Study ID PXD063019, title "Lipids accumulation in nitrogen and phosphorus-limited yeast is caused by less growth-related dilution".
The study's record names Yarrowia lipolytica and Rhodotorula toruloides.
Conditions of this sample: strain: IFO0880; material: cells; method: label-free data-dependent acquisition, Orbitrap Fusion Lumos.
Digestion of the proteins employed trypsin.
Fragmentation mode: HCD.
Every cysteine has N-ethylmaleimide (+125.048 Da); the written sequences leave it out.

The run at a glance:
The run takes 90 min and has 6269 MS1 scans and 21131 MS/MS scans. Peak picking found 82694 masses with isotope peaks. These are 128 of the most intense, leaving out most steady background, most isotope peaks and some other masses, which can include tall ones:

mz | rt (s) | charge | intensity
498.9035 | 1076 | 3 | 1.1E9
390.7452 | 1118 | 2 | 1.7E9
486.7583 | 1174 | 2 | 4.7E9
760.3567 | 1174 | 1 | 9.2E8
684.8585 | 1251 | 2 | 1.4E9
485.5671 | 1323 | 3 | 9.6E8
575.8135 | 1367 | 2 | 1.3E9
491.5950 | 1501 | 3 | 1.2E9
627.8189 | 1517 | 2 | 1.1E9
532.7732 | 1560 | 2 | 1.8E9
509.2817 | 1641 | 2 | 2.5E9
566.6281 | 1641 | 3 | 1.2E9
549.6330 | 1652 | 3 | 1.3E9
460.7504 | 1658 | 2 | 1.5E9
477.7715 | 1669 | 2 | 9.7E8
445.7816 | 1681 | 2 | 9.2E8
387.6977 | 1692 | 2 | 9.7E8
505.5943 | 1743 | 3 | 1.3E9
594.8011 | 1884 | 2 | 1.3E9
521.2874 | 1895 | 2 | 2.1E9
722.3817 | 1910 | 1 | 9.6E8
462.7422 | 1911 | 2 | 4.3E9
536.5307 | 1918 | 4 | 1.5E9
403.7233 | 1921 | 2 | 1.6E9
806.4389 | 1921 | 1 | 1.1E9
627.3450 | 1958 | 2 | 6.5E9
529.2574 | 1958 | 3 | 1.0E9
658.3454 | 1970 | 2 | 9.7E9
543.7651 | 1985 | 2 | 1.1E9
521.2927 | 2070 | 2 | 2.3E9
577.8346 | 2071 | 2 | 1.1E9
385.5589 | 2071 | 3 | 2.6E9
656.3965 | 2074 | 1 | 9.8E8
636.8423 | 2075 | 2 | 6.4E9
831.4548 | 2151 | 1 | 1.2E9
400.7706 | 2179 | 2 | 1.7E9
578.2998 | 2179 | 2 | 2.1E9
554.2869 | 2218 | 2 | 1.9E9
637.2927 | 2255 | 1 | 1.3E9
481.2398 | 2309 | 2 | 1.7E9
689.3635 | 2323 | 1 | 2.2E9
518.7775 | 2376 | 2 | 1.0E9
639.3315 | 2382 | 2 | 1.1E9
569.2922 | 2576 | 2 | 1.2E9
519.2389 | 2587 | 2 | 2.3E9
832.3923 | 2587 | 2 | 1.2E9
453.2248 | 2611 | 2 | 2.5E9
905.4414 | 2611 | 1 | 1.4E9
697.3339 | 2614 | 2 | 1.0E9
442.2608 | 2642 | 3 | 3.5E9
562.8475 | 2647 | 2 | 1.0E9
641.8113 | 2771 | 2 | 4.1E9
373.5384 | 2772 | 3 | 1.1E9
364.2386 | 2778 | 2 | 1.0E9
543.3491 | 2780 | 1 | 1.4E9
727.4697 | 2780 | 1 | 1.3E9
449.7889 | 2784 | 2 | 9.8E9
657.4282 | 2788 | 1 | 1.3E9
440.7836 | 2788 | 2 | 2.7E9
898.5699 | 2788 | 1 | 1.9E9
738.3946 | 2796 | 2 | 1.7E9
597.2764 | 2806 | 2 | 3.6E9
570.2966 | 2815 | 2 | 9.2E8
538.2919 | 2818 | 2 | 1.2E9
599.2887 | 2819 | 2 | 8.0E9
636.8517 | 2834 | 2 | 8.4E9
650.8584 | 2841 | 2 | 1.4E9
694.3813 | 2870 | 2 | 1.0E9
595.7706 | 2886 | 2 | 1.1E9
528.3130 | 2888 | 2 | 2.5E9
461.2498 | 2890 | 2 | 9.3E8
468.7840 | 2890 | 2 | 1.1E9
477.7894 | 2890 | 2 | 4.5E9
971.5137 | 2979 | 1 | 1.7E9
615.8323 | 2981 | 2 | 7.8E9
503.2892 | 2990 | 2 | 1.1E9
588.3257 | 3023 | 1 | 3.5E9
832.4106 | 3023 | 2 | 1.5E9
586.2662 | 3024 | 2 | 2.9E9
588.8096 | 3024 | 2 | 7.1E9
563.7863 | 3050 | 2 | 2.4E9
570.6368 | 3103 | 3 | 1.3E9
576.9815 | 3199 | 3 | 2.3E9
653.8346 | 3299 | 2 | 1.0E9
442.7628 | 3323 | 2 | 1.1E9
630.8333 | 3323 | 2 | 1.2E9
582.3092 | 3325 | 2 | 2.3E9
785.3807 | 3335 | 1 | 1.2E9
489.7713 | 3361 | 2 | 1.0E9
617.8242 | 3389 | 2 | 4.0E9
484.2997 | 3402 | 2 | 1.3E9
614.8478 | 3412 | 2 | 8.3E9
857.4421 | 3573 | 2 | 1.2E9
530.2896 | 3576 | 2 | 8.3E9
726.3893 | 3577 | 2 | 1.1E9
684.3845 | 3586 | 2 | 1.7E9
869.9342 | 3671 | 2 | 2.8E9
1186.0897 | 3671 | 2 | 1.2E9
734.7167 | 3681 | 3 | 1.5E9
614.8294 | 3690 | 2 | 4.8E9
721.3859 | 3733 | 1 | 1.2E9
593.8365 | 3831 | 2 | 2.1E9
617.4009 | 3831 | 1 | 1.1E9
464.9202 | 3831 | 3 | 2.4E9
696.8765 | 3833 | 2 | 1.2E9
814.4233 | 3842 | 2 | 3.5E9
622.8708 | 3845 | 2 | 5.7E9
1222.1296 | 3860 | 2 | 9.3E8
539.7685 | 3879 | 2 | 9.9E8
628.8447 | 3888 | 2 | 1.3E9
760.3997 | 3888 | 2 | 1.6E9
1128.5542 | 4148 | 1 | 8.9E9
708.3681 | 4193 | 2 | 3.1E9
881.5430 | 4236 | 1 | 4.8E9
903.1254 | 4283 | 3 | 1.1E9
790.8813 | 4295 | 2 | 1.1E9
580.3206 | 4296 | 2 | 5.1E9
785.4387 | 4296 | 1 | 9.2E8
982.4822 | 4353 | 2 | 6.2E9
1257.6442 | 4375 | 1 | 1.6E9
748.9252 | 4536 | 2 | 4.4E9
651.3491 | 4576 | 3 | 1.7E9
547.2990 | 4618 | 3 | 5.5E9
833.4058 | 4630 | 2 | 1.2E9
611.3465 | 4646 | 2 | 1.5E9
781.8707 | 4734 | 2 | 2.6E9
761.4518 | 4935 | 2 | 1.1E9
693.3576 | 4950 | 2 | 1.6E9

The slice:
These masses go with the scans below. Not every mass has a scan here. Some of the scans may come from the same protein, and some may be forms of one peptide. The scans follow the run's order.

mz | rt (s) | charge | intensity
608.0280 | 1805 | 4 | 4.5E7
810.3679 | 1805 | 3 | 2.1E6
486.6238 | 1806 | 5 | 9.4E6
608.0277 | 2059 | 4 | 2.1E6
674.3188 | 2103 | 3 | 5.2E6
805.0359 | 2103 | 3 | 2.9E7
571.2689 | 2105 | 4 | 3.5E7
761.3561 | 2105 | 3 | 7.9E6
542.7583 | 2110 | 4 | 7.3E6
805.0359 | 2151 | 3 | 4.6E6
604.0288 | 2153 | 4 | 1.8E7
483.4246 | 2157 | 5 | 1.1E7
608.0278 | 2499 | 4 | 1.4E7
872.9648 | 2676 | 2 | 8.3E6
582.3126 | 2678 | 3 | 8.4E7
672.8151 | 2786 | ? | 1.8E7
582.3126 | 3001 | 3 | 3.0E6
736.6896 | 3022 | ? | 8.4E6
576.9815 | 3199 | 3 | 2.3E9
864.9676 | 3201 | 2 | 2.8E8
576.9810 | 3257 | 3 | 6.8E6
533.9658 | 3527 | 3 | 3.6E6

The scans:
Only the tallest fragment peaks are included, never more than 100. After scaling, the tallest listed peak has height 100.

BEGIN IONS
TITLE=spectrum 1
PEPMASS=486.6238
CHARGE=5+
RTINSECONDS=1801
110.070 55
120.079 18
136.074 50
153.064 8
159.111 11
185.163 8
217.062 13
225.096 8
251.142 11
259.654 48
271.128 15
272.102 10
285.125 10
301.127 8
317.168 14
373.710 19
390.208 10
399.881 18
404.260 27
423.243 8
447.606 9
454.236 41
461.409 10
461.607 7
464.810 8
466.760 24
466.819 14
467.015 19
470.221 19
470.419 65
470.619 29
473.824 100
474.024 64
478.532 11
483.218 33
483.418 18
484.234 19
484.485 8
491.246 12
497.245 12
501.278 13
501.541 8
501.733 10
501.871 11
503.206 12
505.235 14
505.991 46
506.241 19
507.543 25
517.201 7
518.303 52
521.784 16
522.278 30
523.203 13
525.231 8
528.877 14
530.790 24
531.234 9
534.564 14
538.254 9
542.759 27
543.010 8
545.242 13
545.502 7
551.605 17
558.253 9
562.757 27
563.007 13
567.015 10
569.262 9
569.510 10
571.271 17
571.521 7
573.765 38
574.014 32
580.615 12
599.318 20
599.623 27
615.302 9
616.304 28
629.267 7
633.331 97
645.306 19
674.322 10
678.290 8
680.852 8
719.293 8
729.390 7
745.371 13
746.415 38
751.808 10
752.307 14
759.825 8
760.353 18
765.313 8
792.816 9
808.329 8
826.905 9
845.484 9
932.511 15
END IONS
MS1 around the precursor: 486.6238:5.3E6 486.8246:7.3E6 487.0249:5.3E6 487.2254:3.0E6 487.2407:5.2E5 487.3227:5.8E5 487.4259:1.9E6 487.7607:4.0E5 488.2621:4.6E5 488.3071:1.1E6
Interpretation: M(+15.99)NFSHGSYEYHQSVIDNTRK
Reliability: very high
Runners-up: nothing close
From: Pyruvate kinase (FGENESH: predicted gene_3.225, A0A0K3CAL1)
Identified fragments:
110.070	immonium H
120.079	immonium F
136.074	immonium Y
225.096	int. SH
251.142	y4-NH3++
259.654	y4++
301.127	int. YH
317.168	y5++
373.710	y6++
399.881	y10+++
404.260	y3
423.243	y7++
454.236	y11+++
466.760	y8++
473.824	precursor-CH4SO^5
474.024	precursor-CH4SO^5 13C
483.218	precursor-NH3^5
483.418	precursor-NH3^5 13C
497.245	y12+++
501.278	y4-NH3
518.303	y4
521.784	y9-H2O++
522.278	y9-NH3++
528.877	b13+++
530.790	y9++
551.605	y13+++
580.615	y14+++
599.318	y10++
599.623	y15+++
616.304	y5-NH3
633.331	y5
645.306	y16+++
674.322	y17+++
680.852	y11++
729.390	y6-NH3
745.371	y12++
746.415	y6
792.816	b13++
826.905	y13++
845.484	y7
932.511	y8

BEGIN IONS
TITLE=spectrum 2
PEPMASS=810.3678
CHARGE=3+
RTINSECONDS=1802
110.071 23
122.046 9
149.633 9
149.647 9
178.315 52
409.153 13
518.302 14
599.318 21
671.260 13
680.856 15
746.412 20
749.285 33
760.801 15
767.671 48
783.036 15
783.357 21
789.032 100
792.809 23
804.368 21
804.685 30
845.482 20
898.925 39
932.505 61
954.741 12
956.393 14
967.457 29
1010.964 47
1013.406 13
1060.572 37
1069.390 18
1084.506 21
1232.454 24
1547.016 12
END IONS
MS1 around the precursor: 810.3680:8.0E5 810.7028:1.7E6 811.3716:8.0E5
Same neutral mass as scan 1, in a different charge state and at about the same time. Recurring here: that scan's b13++, y4, y6, y7, y8, y10++ and y11++.
Interpretation: M(+15.99)NFSHGSYEYHQSVIDNTRK
Reliability: very high
Runners-up: nothing close
From: Pyruvate kinase (FGENESH: predicted gene_3.225, A0A0K3CAL1)
Identified fragments:
110.071	immonium H
409.153	b3
518.302	y4
599.318	y10++
680.856	y11++
746.412	y6
749.285	b12++
789.032	precursor-CH4SO+++
792.809	b13++
804.368	precursor-H2O+++
804.685	precursor-NH3+++
845.482	y7
898.925	y15++
932.505	y8
956.393	b16++
967.457	y16++
1010.964	y17++
1013.406	b17++
1060.572	y9
1069.390	b9
1084.506	y18++
1232.454	b10

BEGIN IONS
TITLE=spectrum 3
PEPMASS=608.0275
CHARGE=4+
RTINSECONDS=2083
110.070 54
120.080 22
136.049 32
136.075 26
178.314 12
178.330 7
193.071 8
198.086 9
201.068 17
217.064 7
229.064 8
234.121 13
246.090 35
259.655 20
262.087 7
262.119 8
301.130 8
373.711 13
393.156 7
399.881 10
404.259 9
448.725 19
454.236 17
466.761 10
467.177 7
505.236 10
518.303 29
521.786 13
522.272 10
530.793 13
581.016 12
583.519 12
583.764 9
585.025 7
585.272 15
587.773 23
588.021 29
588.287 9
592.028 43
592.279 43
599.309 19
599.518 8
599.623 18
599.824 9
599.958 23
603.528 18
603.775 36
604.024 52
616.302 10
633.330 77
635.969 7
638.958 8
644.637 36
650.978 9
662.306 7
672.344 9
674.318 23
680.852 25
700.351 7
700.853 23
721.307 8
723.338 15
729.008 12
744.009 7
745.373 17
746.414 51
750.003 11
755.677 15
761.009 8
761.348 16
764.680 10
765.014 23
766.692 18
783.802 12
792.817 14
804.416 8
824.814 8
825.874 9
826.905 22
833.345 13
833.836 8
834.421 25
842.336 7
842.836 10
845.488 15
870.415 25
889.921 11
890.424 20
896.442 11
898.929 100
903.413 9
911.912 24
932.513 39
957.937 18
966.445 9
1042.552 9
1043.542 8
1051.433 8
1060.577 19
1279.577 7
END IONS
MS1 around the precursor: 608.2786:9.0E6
The same neutral mass as scan 2, in a different charge state, but 5 min later. Shared peaks include that scan's y4, y6, y7, y8, y9, y10++, y11++ and y15++.
Interpretation: M(+15.99)NFSHGSYEYHQSVIDNTRK
Reliability: very high
Runners-up: nothing close
From: Pyruvate kinase (FGENESH: predicted gene_3.225, A0A0K3CAL1)
Identified fragments:
110.070	immonium H
120.080	immonium F
136.075	immonium Y
198.086	b2-CH4SO
234.121	int. NF-CO
259.655	y4++
262.087	b2
262.119	int. NF
301.130	int. YH
373.711	y6++
399.881	y10+++
404.259	y3
454.236	y11+++
466.761	y8++
518.303	y4
521.786	y9-H2O++
522.272	y9-NH3++
530.793	y9++
592.028	precursor-CH4SO++++
592.279	precursor-CH4SO++++ 13C
599.309	y10++
599.623	y15+++
599.958	y15+++ 13C
603.528	precursor-H2O++++
603.775	precursor-NH3++++
604.024	precursor-NH3++++ 13C
616.302	y5-NH3
633.330	y5
672.344	y11-NH3++
674.318	y17+++
680.852	y11++
723.338	y18+++
745.373	y12++
746.414	y6
761.348	y19+++
783.802	b13-H2O++
792.817	b13++
826.905	y13++
833.345	b14-H2O++
833.836	b14-NH3++
842.336	b14++
842.836	b14++ 13C
845.488	y7
870.415	y14++
889.921	y15-H2O++
890.424	y15-NH3++
898.929	y15++
932.513	y8
1042.552	y9-H2O
1043.542	y9-NH3
1060.577	y9

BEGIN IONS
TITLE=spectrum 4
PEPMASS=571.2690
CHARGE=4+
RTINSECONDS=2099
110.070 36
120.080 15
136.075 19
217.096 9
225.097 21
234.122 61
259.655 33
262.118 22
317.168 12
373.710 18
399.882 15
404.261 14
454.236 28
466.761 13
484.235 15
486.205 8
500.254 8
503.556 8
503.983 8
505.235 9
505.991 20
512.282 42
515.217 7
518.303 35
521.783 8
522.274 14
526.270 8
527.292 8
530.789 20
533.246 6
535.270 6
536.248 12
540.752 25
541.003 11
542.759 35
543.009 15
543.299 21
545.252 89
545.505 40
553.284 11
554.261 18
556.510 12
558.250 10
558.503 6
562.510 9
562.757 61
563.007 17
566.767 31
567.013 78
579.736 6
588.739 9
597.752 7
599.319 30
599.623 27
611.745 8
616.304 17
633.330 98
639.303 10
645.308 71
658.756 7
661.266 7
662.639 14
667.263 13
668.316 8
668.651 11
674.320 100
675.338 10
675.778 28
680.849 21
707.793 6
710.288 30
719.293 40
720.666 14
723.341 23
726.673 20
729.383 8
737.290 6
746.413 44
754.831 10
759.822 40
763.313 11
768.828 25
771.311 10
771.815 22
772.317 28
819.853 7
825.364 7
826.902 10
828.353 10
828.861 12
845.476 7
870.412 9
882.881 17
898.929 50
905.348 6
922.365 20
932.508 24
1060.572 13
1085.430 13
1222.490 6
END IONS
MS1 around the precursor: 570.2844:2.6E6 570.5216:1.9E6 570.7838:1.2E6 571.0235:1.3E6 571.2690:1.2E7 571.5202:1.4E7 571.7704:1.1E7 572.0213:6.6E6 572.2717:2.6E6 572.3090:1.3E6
Relative to scan 3, this peptide measures about 147.03 Da lighter. Recurring here: that scan's y11++, y11+++, y13++, y14++, y15++, y15+++, y17+++ and y18+++. Moved by the same mass, divided by the ion's charge: that scan's b13++ to 719.293 (b12++ here), b14++ to 768.828 (b13++ here).
Interpretation: NFSHGSYEYHQSVIDNTRK
Reliability: very high
Runners-up: nothing close
From: Pyruvate kinase (FGENESH: predicted gene_3.225, A0A0K3CAL1)
Identified fragments:
110.070	immonium H
120.080	immonium F
136.075	immonium Y
225.097	int. SH
234.122	a2
259.655	y4++
262.118	b2
317.168	y5++
373.710	y6++
399.882	y10+++
404.261	y3
454.236	y11+++
466.761	y8++
484.235	y16++++
486.205	b4
505.991	y17++++
518.303	y4
521.783	y9-H2O++
522.274	y9-NH3++
530.789	y9++
542.759	y18++++
543.009	y18++++ 13C
566.767	precursor-H2O++++
567.013	precursor-NH3++++
599.319	y10++
599.623	y15+++
611.745	b10++
616.304	y5-NH3
633.330	y5
645.308	y16+++
667.263	b11-NH3++
674.320	y17+++
675.778	b11++
680.849	y11++
710.288	b12-H2O++
719.293	b12++
723.341	y18+++
729.383	y6-NH3
746.413	y6
759.822	b13-H2O++
768.828	b13++
825.364	b14++
826.902	y13++
845.476	y7
870.412	y14++
882.881	b15++
898.929	y15++
905.348	b8-NH3
922.365	b8
932.508	y8
1060.572	y9
1085.430	b9
1222.490	b10

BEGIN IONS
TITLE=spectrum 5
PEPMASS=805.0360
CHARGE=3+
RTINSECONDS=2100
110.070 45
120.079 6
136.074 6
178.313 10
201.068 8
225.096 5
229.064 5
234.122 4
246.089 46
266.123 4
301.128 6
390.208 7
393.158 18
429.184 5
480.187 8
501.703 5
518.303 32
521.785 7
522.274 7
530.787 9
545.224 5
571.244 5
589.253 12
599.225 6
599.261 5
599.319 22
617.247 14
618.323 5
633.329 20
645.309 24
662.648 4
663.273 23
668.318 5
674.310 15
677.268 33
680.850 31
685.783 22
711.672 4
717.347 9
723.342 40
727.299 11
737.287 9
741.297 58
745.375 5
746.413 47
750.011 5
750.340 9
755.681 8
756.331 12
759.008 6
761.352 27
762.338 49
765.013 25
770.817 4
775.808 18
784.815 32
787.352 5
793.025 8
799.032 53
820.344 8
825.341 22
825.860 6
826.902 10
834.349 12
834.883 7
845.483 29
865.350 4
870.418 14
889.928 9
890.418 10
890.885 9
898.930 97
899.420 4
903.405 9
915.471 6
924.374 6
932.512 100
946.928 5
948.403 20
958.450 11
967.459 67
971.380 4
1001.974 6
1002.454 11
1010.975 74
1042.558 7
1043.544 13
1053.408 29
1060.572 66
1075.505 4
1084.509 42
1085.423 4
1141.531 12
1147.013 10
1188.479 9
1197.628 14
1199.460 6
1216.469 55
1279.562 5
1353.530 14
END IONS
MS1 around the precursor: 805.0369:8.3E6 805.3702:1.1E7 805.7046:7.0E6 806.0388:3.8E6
Compared with scan 3, this peptide measures about 15.99 Da lighter. The peaks in common include that scan's y10++, y11++, y12++, y13++, y14++, y15++, y18+++ and y19+++. Shifted by that mass, divided by the ion's charge: that scan's b2 to 246.089, b13++ to 784.815, b14++ to 834.349.
Interpretation: MNFSHGSYEYHQSVIDNTRK
Reliability: very high
Runners-up: nothing close
From: Pyruvate kinase (FGENESH: predicted gene_3.225, A0A0K3CAL1)
Identified fragments:
110.070	immonium H
120.079	immonium F
136.074	immonium Y
225.096	int. SH
229.064	b2-NH3
246.089	b2
266.123	int. HQ
301.128	int. YH
393.158	b3
429.184	int. YHQ
480.187	b4
518.303	y4
521.785	y9-H2O++
522.274	y9-NH3++
530.787	y9++
589.253	a5
599.319	y10++
617.247	b5
633.329	y5
677.268	b11++
680.850	y11++
723.342	y18+++
741.297	b12++
745.375	y12++
746.413	y6
761.352	y19+++
775.808	b13-H2O++
784.815	b13++
799.032	precursor-H2O+++
825.341	b14-H2O++
826.902	y13++
834.349	b14++
845.483	y7
870.418	y14++
889.928	y15-H2O++
890.418	y15-NH3++
890.885	b15++
898.930	y15++
932.512	y8
948.403	b16++
958.450	y16-H2O++
967.459	y16++
1001.974	y17-H2O++
1002.454	y17-NH3++
1010.975	y17++
1042.558	y9-H2O
1043.544	y9-NH3
1053.408	b9
1060.572	y9
1075.505	y18-H2O++
1084.509	y18++
1141.531	y19++
1188.479	a10
1197.628	y10
1216.469	b10
1353.530	b11

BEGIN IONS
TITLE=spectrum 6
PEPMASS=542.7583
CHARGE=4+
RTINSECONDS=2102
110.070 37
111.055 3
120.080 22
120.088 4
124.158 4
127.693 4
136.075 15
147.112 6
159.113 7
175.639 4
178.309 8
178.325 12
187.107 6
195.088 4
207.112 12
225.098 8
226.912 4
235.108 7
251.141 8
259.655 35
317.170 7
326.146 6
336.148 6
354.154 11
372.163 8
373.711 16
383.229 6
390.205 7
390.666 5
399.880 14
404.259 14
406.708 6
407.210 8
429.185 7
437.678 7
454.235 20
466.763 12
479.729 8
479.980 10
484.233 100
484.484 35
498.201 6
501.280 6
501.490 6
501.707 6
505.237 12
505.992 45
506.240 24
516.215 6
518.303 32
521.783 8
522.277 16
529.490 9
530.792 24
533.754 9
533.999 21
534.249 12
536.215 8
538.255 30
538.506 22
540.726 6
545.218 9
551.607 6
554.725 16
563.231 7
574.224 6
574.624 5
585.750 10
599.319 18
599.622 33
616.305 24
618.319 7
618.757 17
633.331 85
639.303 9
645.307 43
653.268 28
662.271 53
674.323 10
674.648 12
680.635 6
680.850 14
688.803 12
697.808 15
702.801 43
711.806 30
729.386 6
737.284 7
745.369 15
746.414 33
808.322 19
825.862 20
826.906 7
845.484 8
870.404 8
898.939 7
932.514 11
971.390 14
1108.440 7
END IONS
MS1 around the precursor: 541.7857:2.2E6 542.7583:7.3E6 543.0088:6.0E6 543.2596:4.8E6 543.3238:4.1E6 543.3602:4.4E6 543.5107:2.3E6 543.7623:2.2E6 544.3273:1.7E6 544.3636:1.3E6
Compared with scan 4, the neutral mass is about 114.04 Da lighter. The peaks in common include that scan's y11+++, y13++, y15++, y15+++, y16+++, y16++++, y17+++ and y17++++. Shifted by that mass, divided by the ion's charge: that scan's b4 to 372.163 (b3 here), b8 to 808.322 (b7 here), b9 to 971.390 (b8 here), b10 to 1108.440 (b9 here), b10++ to 554.725 (b9++ here).
Interpretation: FSHGSYEYHQSVIDNTRK
Reliability: very high
Runners-up: nothing close
From: Pyruvate kinase (FGENESH: predicted gene_3.225, A0A0K3CAL1)
Identified fragments:
110.070	immonium H
120.080	immonium F
136.075	immonium Y
147.112	y1
159.113	int. SV-CO
187.107	int. SV
195.088	int. HG
207.112	a2
225.098	int. SH
235.108	b2
251.141	y4-NH3++
259.655	y4++
317.170	y5++
354.154	b3-H2O
372.163	b3
373.711	y6++
399.880	y10+++
404.259	y3
429.185	b4
454.235	y11+++
466.763	y8++
484.233	y16++++
484.484	y16++++ 13C
498.201	b5-H2O
501.280	y4-NH3
505.992	y17++++
506.240	y17++++ 13C
516.215	b5
518.303	y4
521.783	y9-H2O++
522.277	y9-NH3++
530.792	y9++
538.255	precursor-H2O++++
538.506	precursor-NH3++++
551.607	y13+++
554.725	b9++
599.319	y10++
599.622	y15+++
616.305	y5-NH3
618.757	b10++
633.331	y5
645.307	y16+++
653.268	b11-H2O++
662.271	b11++
674.323	y17+++
674.648	b17+++
680.850	y11++
702.801	b12-H2O++
711.806	b12++
729.386	y6-NH3
745.369	y12++
746.414	y6
808.322	b7
825.862	b14++
826.906	y13++
845.484	y7
898.939	y15++
932.514	y8
971.390	b8
1108.440	b9

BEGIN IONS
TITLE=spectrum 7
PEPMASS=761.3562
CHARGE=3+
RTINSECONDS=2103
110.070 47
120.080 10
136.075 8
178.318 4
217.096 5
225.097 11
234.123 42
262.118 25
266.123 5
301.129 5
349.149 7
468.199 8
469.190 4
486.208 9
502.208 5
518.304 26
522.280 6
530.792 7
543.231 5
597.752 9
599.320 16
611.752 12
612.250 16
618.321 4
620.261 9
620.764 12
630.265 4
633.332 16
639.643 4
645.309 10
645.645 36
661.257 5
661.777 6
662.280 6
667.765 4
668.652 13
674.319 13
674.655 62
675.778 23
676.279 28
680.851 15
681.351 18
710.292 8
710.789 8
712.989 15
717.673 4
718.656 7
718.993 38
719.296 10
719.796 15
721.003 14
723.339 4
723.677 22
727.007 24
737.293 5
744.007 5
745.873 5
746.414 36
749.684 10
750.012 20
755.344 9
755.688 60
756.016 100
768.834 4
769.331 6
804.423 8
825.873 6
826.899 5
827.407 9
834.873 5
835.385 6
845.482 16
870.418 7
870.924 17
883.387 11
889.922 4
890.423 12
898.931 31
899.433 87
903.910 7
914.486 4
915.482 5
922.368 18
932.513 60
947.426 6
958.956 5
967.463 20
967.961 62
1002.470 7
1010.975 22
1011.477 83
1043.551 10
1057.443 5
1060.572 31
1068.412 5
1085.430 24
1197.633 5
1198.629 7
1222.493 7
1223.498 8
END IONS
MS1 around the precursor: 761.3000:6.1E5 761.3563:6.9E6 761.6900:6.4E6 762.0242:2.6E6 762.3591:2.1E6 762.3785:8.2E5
The same neutral mass as scan 4, in a different charge state and at about the same time. The peaks in common include that scan's y10++, y11++, y13++, y14++, y15++, y16+++, y17+++ and y18+++.
Interpretation: NFSHGSYEYHQSVIDNTRK
Reliability: very high
Runners-up: nothing close
From: Pyruvate kinase (FGENESH: predicted gene_3.225, A0A0K3CAL1)
Identified fragments:
110.070	immonium H
120.080	immonium F
136.075	immonium Y
225.097	int. SH
234.123	a2
262.118	b2
266.123	int. HQ
301.129	int. YH
349.149	b3
468.199	b4-H2O
486.208	b4
518.304	y4
522.280	y9-NH3++
530.792	y9++
543.231	b5
599.320	y10++
611.752	b10++
612.250	b6-H2O
630.265	b6
633.332	y5
645.309	y16+++
674.319	y17+++
675.778	b11++
676.279	b11++ 13C
680.851	y11++
681.351	y11++ 13C
710.292	b12-H2O++
710.789	b12-H2O++ 13C
719.296	b12++
719.796	b12++ 13C
723.339	y18+++
746.414	y6
755.688	precursor-NH3+++
756.016	precursor-NH3+++ 13C
768.834	b13++
769.331	b13++ 13C
826.899	y13++
827.407	y13++ 13C
845.482	y7
870.418	y14++
889.922	y15-H2O++
890.423	y15-NH3++
898.931	y15++
915.482	y8-NH3
922.368	b8
932.513	y8
958.956	y16-NH3++
967.463	y16++
1002.470	y17-NH3++
1010.975	y17++
1043.551	y9-NH3
1057.443	a9
1060.572	y9
1068.412	b9-NH3
1085.430	b9
1197.633	y10
1198.629	y10 13C
1222.493	b10
1223.498	b10 13C

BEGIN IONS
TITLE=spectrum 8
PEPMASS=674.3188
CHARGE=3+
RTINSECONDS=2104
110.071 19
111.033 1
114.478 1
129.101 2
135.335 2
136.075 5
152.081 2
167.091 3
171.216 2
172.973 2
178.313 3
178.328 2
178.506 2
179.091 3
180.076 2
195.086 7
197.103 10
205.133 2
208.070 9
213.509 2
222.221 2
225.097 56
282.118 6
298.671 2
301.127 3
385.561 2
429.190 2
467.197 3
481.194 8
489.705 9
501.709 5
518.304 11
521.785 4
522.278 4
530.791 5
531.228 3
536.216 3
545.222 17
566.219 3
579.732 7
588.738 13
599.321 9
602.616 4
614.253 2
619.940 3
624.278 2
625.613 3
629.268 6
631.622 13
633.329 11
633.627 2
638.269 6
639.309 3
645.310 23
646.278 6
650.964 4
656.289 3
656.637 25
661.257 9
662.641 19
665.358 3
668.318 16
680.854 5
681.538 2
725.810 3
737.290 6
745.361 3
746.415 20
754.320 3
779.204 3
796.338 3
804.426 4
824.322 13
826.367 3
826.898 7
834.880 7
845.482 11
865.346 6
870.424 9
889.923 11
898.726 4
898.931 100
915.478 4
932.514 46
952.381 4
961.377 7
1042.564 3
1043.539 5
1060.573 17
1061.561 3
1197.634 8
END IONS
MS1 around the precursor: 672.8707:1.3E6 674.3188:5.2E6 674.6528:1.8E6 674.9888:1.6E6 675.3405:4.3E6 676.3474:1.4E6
Relative to scan 6, this peptide measures about 147.07 Da lighter. The peaks in common include scan 6's y7, y8, y9++, y10++, y11++, y13++, y15++ and y16+++. Moved by the same mass: that scan's b3 to 225.097 (b2 here), b4 to 282.118 (b3 here), b7 to 661.257 (b6 here), b8 to 824.322 (b7 here), b9 to 961.377 (b8 here).
Interpretation: SHGSYEYHQSVIDNTRK
Reliability: very high
Runners-up: nothing close
From: Pyruvate kinase (FGENESH: predicted gene_3.225, A0A0K3CAL1)
Identified fragments:
110.071	immonium H
129.101	y1-H2O
136.075	immonium Y
167.091	int. HG-CO
195.086	int. HG
197.103	a2
225.097	b2
282.118	b3
301.127	int. YH
429.190	int. YHQ
481.194	b8++
518.304	y4
521.785	y9-H2O++
522.278	y9-NH3++
530.791	y9++
536.216	b9-H2O++
545.222	b9++
579.732	b10-H2O++
588.738	b10++
599.321	y10++
629.268	b11-H2O++
633.329	y5
638.269	b11++
645.310	y16+++
661.257	b6
668.318	precursor-H2O+++
680.854	y11++
746.415	y6
824.322	b7
826.898	y13++
845.482	y7
870.424	y14++
889.923	y15-H2O++
898.931	y15++
915.478	y8-NH3
932.514	y8
961.377	b8
1042.564	y9-H2O
1043.539	y9-NH3
1060.573	y9
1197.634	y10

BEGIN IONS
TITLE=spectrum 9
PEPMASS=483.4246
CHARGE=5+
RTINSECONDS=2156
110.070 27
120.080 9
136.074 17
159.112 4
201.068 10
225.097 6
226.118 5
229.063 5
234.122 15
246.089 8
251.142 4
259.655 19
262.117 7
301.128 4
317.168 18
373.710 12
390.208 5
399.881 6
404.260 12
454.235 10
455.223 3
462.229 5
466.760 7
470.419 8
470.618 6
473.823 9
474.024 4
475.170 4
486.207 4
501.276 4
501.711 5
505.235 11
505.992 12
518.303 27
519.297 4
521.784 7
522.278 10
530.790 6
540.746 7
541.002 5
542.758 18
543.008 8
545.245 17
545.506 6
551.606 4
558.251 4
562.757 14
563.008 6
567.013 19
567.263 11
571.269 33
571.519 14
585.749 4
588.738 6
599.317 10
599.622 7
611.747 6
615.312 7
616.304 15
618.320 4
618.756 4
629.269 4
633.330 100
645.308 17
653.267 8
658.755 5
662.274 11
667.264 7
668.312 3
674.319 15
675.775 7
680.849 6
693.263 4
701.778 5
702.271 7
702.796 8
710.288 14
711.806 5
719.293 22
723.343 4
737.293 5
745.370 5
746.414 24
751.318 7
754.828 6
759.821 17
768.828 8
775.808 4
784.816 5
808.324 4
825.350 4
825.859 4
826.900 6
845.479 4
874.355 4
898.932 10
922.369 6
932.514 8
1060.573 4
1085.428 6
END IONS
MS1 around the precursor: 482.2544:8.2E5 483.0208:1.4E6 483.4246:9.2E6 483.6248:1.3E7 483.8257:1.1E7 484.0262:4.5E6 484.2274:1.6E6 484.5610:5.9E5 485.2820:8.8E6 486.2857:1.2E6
The same neutral mass as scan 5, at another charge. Recurring here: scan 5's y9, y9++, y10++, y11++, y12++, y13++, y15++ and y18+++.
Interpretation: MNFSHGSYEYHQSVIDNTRK
Reliability: very high
Runners-up: nothing close
From: Pyruvate kinase (FGENESH: predicted gene_3.225, A0A0K3CAL1)
Identified fragments:
110.070	immonium H
120.080	immonium F
136.074	immonium Y
225.097	int. SH
229.063	b2-NH3
234.122	int. NF-CO
246.089	b2
251.142	y4-NH3++
259.655	y4++
262.117	int. NF
301.128	int. YH
317.168	y5++
373.710	y6++
399.881	y10+++
404.260	y3
454.235	y11+++
466.760	y8++
486.207	int. NFSH
501.276	y4-NH3
518.303	y4
521.784	y9-H2O++
522.278	y9-NH3++
530.790	y9++
551.606	y13+++
599.317	y10++
599.622	y15+++
616.304	y5-NH3
633.330	y5
645.308	y16+++
674.319	y17+++
680.849	y11++
723.343	y18+++
745.370	y12++
746.414	y6
775.808	b13-H2O++
784.816	b13++
826.900	y13++
845.479	y7
898.932	y15++
932.514	y8
1060.573	y9

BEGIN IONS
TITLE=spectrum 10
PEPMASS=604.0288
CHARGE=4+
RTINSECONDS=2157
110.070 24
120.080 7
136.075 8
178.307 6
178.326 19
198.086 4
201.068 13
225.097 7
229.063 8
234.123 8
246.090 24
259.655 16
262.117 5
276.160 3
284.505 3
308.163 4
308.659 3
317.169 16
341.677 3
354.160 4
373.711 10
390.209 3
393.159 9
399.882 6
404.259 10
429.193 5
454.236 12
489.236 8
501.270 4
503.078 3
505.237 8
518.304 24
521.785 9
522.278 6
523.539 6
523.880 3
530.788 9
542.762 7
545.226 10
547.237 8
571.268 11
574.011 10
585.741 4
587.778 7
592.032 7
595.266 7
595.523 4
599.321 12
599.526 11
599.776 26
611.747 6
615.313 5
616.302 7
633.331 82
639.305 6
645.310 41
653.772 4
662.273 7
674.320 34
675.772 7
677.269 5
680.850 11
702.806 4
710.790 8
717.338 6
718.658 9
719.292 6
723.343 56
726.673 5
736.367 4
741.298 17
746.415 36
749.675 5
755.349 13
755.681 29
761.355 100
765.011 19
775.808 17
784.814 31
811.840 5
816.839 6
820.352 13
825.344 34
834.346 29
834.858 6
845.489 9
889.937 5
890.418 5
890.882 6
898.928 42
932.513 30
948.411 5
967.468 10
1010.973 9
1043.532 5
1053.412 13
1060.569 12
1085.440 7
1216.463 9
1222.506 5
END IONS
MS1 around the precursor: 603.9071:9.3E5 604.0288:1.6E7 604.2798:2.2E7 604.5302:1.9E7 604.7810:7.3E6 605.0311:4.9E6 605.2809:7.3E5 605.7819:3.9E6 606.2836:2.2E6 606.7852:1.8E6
The same neutral mass as scan 5, in a different charge state. Shared peaks include that scan's y9++, y10++, y11++, y15++, y16++, y17++, y18+++ and y19+++.
Interpretation: MNFSHGSYEYHQSVIDNTRK
Reliability: very high
Runners-up: nothing close
From: Pyruvate kinase (FGENESH: predicted gene_3.225, A0A0K3CAL1)
Identified fragments:
110.070	immonium H
120.080	immonium F
136.075	immonium Y
225.097	int. SH
229.063	b2-NH3
234.123	int. NF-CO
246.090	b2
259.655	y4++
262.117	int. NF
308.163	y5-H2O++
308.659	y5-NH3++
317.169	y5++
373.711	y6++
393.159	b3
399.882	y10+++
404.259	y3
454.236	y11+++
518.304	y4
521.785	y9-H2O++
522.278	y9-NH3++
523.539	b13+++
530.788	y9++
542.762	y18++++
571.268	y19++++
599.321	y10++
599.526	precursor-H2O++++
599.776	precursor-NH3++++
615.313	y5-H2O
616.302	y5-NH3
633.331	y5
645.310	y16+++
674.320	y17+++
677.269	b11++
680.850	y11++
723.343	y18+++
736.367	y12-H2O++
741.298	b12++
746.415	y6
761.355	y19+++
775.808	b13-H2O++
784.814	b13++
825.344	b14-H2O++
834.346	b14++
845.489	y7
890.418	y15-NH3++
890.882	b15++
898.928	y15++
932.513	y8
948.411	b16++
967.468	y16++
1010.973	y17++
1053.412	b9
1060.569	y9
1216.463	b10

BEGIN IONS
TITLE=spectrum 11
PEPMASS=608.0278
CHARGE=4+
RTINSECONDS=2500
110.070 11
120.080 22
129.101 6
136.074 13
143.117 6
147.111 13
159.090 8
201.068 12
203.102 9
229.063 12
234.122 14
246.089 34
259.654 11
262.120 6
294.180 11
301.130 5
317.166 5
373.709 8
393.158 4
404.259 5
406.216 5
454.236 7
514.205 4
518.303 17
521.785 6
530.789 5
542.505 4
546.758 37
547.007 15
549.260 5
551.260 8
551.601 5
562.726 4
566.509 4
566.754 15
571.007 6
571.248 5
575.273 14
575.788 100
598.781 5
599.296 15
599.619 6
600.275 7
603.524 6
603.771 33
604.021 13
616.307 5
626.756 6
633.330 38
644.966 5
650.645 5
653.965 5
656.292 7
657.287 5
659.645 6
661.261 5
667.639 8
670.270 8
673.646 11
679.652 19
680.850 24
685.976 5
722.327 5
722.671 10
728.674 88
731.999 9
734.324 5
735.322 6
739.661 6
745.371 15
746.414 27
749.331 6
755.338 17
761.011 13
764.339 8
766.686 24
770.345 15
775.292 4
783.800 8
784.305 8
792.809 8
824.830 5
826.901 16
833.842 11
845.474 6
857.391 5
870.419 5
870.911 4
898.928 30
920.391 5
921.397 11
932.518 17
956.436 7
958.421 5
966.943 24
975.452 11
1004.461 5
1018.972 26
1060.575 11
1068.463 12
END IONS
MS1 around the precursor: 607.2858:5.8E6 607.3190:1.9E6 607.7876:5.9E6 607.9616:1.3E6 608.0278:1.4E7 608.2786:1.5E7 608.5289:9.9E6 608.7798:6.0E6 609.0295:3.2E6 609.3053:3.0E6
Same neutral mass as scan 2, in a different charge state, but 12 min later. A modification may sit on another residue here, which would move the fragments between the two sites. Recurring here: that scan's b13++, y4, y6, y7, y8, y9, y11++ and y15++.
Interpretation: MNFSH(+15.99)GSYEYHQSVIDNTRK
Reliability: moderate
Runners-up: M(+15.99)NFSHGSYEYHQSVIDNTRK [very low]
The fragments leave the site open.
From: Pyruvate kinase (FGENESH: predicted gene_3.225, A0A0K3CAL1)
Identified fragments under the best match:
110.070	immonium H
120.080	immonium F
129.101	y1-H2O
136.074	immonium Y
147.111	y1
229.063	b2-NH3
234.122	int. NF-CO
246.089	b2
259.654	y4++
262.120	int. NF
301.130	int. YH
317.166	y5++
373.709	y6++
393.158	b3
404.259	y3
454.236	y11+++
518.303	y4
521.785	y9-H2O++
530.789	y9++
546.758	y18++++
547.007	y18++++ 13C
551.601	y13+++
599.619	y15+++
603.524	precursor-H2O++++
603.771	precursor-NH3++++
604.021	precursor-NH3++++ 13C
616.307	y5-NH3
633.330	y5
650.645	y16+++
679.652	y17+++
680.850	y11++
728.674	y18+++
745.371	y12++
746.414	y6
766.686	y19+++
783.800	b13-H2O++
784.305	b13-NH3++
792.809	b13++
826.901	y13++
833.842	b14-NH3++
845.474	y7
870.419	y14++
898.928	y15++
932.518	y8
966.943	y16-NH3++
975.452	y16++
1018.972	y17++
1060.575	y9

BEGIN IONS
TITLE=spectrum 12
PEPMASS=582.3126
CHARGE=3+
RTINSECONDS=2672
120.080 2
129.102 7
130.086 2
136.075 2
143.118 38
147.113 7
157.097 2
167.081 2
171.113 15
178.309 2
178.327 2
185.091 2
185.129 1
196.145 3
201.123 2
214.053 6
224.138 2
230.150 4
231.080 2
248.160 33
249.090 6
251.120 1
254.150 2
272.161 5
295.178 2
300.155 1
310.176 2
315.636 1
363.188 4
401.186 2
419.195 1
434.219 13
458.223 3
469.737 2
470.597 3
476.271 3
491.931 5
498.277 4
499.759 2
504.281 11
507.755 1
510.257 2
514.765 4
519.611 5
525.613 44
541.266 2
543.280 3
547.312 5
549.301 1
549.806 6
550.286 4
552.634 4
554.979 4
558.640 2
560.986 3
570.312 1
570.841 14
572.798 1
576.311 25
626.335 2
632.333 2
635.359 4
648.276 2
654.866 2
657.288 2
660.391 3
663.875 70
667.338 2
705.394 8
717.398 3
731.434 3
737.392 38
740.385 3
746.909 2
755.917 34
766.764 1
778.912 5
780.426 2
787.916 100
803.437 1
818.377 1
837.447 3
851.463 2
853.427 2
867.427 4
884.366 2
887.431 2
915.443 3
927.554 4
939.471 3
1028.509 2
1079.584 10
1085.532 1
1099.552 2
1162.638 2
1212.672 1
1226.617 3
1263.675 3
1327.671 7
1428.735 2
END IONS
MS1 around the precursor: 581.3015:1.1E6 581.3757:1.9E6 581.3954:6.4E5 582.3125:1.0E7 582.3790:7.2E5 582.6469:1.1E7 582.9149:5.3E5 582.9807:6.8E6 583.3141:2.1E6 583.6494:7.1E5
Interpretation: AVTM(+15.99)GEGRPVAIALDTK
Reliability: very high
Runners-up: nothing close
From: Pyruvate kinase (FGENESH: predicted gene_3.225, A0A0K3CAL1)
Identified fragments:
129.102	y1-H2O
130.086	y1-NH3
143.118	a2
147.113	y1
171.113	b2
185.129	int. AI
201.123	int. VT
230.150	y2-H2O
231.080	int. TM(+15.99)-H2O
248.160	y2
249.090	int. TM(+15.99)
254.150	b3-H2O
272.161	b3
300.155	int. ALD
363.188	y3
401.186	b4-H2O
419.195	b4
458.223	b9++
476.271	y4
491.931	y14+++
507.755	b10++
525.613	y15+++
541.266	b6-CH4SO
543.280	b11++
547.312	y5
560.986	precursor-CH4SO+++
570.841	y11++
576.311	precursor-H2O+++
626.335	b13-H2O++
635.359	y12++
654.866	y13-H2O++
660.391	y6
663.875	y13++
705.394	y14-CH4SO++
731.434	y7
737.392	y14++
740.385	b15-H2O++
755.917	y15-CH4SO++
778.912	y15-H2O++
787.916	y15++
818.377	b8
837.447	y16++
915.443	b9
927.554	y9
1085.532	b11

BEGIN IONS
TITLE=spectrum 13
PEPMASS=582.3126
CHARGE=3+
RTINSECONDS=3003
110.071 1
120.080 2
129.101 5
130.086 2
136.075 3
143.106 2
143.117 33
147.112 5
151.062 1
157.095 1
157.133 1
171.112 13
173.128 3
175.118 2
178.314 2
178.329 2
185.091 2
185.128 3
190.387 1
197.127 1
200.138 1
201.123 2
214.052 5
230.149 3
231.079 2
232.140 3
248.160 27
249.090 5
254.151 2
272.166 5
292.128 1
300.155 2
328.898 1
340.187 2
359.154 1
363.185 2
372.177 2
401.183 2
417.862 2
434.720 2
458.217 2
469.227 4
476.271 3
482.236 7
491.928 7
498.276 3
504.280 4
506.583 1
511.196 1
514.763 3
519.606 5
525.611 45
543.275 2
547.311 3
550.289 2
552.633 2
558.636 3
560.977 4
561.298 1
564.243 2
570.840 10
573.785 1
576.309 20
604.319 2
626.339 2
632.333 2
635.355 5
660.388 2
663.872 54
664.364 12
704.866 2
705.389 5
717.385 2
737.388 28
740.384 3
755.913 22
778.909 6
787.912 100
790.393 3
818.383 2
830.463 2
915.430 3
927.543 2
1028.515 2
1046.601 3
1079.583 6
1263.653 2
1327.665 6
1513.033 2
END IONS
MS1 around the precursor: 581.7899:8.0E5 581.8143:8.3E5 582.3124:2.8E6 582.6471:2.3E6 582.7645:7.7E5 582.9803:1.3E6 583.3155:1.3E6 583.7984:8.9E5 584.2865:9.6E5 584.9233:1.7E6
The same precursor as scan 12, but 6 min later. The peaks in common include that scan's y9, y11++, y12++, y13++, y14++, y14+++, y15++ and y15+++.
Interpretation: AVTM(+15.99)GEGRPVAIALDTK
Reliability: very high
Runners-up: nothing close
From: Pyruvate kinase (FGENESH: predicted gene_3.225, A0A0K3CAL1)
Identified fragments:
129.101	y1-H2O
130.086	y1-NH3
143.117	a2
147.112	y1
157.133	int. AI-CO
171.112	b2
173.128	int. VT-CO
185.128	int. AI
197.127	int. PV
201.123	int. VT
230.149	y2-H2O
231.079	int. TM(+15.99)-H2O
248.160	y2
249.090	int. TM(+15.99)
254.151	b3-H2O
300.155	int. ALD
363.185	y3
401.183	b4-H2O
458.217	b9++
476.271	y4
491.928	y14+++
525.611	y15+++
543.275	b11++
547.311	y5
558.636	y16+++
560.977	precursor-CH4SO+++
570.840	y11++
576.309	precursor-H2O+++
626.339	b13-H2O++
635.355	y12++
660.388	y6
663.872	y13++
705.389	y14-CH4SO++
737.388	y14++
740.384	b15-H2O++
755.913	y15-CH4SO++
778.909	y15-H2O++
787.912	y15++
818.383	b8
915.430	b9
927.543	y9

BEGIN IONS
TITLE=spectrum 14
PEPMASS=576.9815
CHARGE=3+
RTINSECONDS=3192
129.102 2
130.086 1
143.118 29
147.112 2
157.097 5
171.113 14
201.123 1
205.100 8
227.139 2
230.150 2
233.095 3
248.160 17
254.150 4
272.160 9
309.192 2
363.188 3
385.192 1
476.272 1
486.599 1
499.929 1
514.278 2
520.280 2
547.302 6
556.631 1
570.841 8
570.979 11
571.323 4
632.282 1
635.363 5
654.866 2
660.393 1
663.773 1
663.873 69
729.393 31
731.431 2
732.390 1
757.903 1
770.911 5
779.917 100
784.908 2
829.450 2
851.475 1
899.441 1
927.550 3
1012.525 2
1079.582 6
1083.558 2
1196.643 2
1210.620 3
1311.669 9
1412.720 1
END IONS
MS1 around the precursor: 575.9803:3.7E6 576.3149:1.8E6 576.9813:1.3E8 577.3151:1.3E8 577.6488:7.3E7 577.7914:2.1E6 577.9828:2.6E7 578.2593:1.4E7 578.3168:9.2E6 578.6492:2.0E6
Compared with scan 12, the neutral mass is about 15.99 Da lighter. Shared peaks include scan 12's y3, y4, y6, y7, y9, y11++, y12++ and y13++. Moved by the same mass, divided by the ion's charge: scan 12's b9 to 899.441, y14++ to 729.393, y14+++ to 486.599, y15++ to 779.917, y15+++ to 520.280.
Interpretation: AVTMGEGRPVAIALDTK
Reliability: very high
Runners-up: nothing close
From: Pyruvate kinase (FGENESH: predicted gene_3.225, A0A0K3CAL1)
Identified fragments:
129.102	y1-H2O
130.086	y1-NH3
143.118	a2
147.112	y1
171.113	b2
201.123	int. VT
205.100	int. TM-CO
230.150	y2-H2O
233.095	int. TM
248.160	y2
254.150	b3-H2O
272.160	b3
363.188	y3
385.192	b4-H2O
476.272	y4
486.599	y14+++
520.280	y15+++
570.841	y11++
570.979	precursor-H2O+++
635.363	y12++
654.866	y13-H2O++
660.393	y6
663.873	y13++
729.393	y14++
731.431	y7
732.390	b15-H2O++
770.911	y15-H2O++
779.917	y15++
829.450	y16++
899.441	b9
927.550	y9

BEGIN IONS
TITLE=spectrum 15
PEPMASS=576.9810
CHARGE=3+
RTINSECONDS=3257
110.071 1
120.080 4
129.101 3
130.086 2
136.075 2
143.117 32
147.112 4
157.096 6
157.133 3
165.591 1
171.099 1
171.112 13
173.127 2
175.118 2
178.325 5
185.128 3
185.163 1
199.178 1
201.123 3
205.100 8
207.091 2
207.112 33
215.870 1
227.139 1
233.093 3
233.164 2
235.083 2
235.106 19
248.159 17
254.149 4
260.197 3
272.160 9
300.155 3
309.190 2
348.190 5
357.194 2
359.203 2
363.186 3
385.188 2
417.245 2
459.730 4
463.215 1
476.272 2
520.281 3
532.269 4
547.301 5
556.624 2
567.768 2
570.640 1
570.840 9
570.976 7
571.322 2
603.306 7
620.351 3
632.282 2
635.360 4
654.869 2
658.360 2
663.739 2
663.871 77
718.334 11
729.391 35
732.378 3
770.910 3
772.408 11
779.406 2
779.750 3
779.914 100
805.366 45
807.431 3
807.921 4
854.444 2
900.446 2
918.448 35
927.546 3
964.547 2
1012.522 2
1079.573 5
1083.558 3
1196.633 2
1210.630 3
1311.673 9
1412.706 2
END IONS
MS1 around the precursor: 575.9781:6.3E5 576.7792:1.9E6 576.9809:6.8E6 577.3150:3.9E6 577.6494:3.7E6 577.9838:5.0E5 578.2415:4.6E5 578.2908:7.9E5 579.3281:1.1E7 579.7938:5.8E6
The same precursor as scan 14. The peaks in common include that scan's y4, y9, y11++, y12++, y13++, y14++, y15++ and y15+++.
Interpretation: AVTMGEGRPVAIALDTK
Reliability: very high
Runners-up: nothing close
From: Pyruvate kinase (FGENESH: predicted gene_3.225, A0A0K3CAL1)
Identified fragments:
129.101	y1-H2O
130.086	y1-NH3
143.117	a2
147.112	y1
157.133	int. AI-CO
171.112	b2
173.127	int. VT-CO
185.128	int. AI
201.123	int. VT
205.100	int. TM-CO
233.093	int. TM
248.159	y2
254.149	b3-H2O
272.160	b3
300.155	int. ALD
363.186	y3
385.188	b4-H2O
476.272	y4
520.281	y15+++
547.301	y5
570.840	y11++
570.976	precursor-H2O+++
635.360	y12++
654.869	y13-H2O++
663.871	y13++
729.391	y14++
732.378	b15-H2O++
770.910	y15-H2O++
779.914	y15++
927.546	y9

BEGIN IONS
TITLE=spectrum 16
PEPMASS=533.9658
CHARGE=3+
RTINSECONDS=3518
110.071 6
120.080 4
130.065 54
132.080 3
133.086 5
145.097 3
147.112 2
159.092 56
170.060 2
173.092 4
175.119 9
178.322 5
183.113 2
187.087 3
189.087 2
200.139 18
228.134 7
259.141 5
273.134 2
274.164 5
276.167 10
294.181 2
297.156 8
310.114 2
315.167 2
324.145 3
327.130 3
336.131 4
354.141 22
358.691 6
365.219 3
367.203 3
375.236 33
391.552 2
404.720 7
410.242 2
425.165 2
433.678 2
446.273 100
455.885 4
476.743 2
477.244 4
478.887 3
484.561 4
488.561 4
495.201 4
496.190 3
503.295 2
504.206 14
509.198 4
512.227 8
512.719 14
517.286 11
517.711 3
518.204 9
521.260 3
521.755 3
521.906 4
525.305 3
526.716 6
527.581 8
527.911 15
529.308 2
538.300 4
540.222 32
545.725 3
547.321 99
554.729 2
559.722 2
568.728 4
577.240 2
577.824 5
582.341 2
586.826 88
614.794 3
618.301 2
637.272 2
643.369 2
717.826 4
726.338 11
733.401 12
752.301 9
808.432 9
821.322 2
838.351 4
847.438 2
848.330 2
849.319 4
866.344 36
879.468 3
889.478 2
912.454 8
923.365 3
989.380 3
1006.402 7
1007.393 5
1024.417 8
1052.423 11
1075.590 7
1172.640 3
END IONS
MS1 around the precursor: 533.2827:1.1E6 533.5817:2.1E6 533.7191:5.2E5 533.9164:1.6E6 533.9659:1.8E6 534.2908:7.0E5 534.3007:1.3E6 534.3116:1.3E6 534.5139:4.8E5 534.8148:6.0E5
Interpretation: NLSIPPVAPEGLQHK
Reliability: very high
Runners-up: nothing close
From: Pyruvate kinase (FGENESH: predicted gene_3.225, A0A0K3CAL1)
Identified fragments:
110.071	immonium H
147.112	y1
200.139	a2
228.134	b2
297.156	b3-H2O
315.167	b3
404.720	y7++
410.242	b4-H2O
525.305	b5
538.300	y10++
577.824	y11-H2O++
582.341	y5
586.826	y11++
643.369	y12++
808.432	y7
879.468	y8
1075.590	b11
1172.640	y11

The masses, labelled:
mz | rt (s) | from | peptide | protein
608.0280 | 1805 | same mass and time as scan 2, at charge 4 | M(+15.99)NFSHGSYEYHQSVIDNTRK | Pyruvate kinase (A0A0K3CAL1)
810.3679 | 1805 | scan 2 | M(+15.99)NFSHGSYEYHQSVIDNTRK | Pyruvate kinase (A0A0K3CAL1)
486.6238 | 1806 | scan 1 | M(+15.99)NFSHGSYEYHQSVIDNTRK | Pyruvate kinase (A0A0K3CAL1)
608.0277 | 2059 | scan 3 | M(+15.99)NFSHGSYEYHQSVIDNTRK | Pyruvate kinase (A0A0K3CAL1)
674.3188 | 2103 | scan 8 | SHGSYEYHQSVIDNTRK | Pyruvate kinase (A0A0K3CAL1)
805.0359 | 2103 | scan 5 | MNFSHGSYEYHQSVIDNTRK | Pyruvate kinase (A0A0K3CAL1)
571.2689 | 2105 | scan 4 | NFSHGSYEYHQSVIDNTRK | Pyruvate kinase (A0A0K3CAL1)
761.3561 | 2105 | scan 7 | NFSHGSYEYHQSVIDNTRK | Pyruvate kinase (A0A0K3CAL1)
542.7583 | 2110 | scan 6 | FSHGSYEYHQSVIDNTRK | Pyruvate kinase (A0A0K3CAL1)
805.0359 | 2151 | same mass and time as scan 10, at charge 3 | MNFSHGSYEYHQSVIDNTRK | Pyruvate kinase (A0A0K3CAL1)
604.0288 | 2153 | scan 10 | MNFSHGSYEYHQSVIDNTRK | Pyruvate kinase (A0A0K3CAL1)
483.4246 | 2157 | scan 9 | MNFSHGSYEYHQSVIDNTRK | Pyruvate kinase (A0A0K3CAL1)
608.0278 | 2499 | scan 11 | MNFSH(+15.99)GSYEYHQSVIDNTRK (site uncertain) | Pyruvate kinase (A0A0K3CAL1)
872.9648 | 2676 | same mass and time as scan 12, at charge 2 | AVTM(+15.99)GEGRPVAIALDTK | Pyruvate kinase (A0A0K3CAL1)
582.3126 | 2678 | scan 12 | AVTM(+15.99)GEGRPVAIALDTK | Pyruvate kinase (A0A0K3CAL1)
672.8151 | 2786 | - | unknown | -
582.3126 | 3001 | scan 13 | AVTM(+15.99)GEGRPVAIALDTK | Pyruvate kinase (A0A0K3CAL1)
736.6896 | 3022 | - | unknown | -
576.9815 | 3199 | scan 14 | AVTMGEGRPVAIALDTK | Pyruvate kinase (A0A0K3CAL1)
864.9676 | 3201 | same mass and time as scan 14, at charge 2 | AVTMGEGRPVAIALDTK | Pyruvate kinase (A0A0K3CAL1)
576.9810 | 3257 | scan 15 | AVTMGEGRPVAIALDTK | Pyruvate kinase (A0A0K3CAL1)
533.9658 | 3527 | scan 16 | NLSIPPVAPEGLQHK | Pyruvate kinase (A0A0K3CAL1)

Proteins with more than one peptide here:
- Scans 1, 2, 3, 4, 5, 6, 7, 8, 9, 10, 11, 12, 13, 14, 15 and 16: 6 peptides of Pyruvate kinase (FGENESH: predicted gene_3.225, A0A0K3CAL1). These scans cover residues 16-30 and 64-100 of its 529 residues.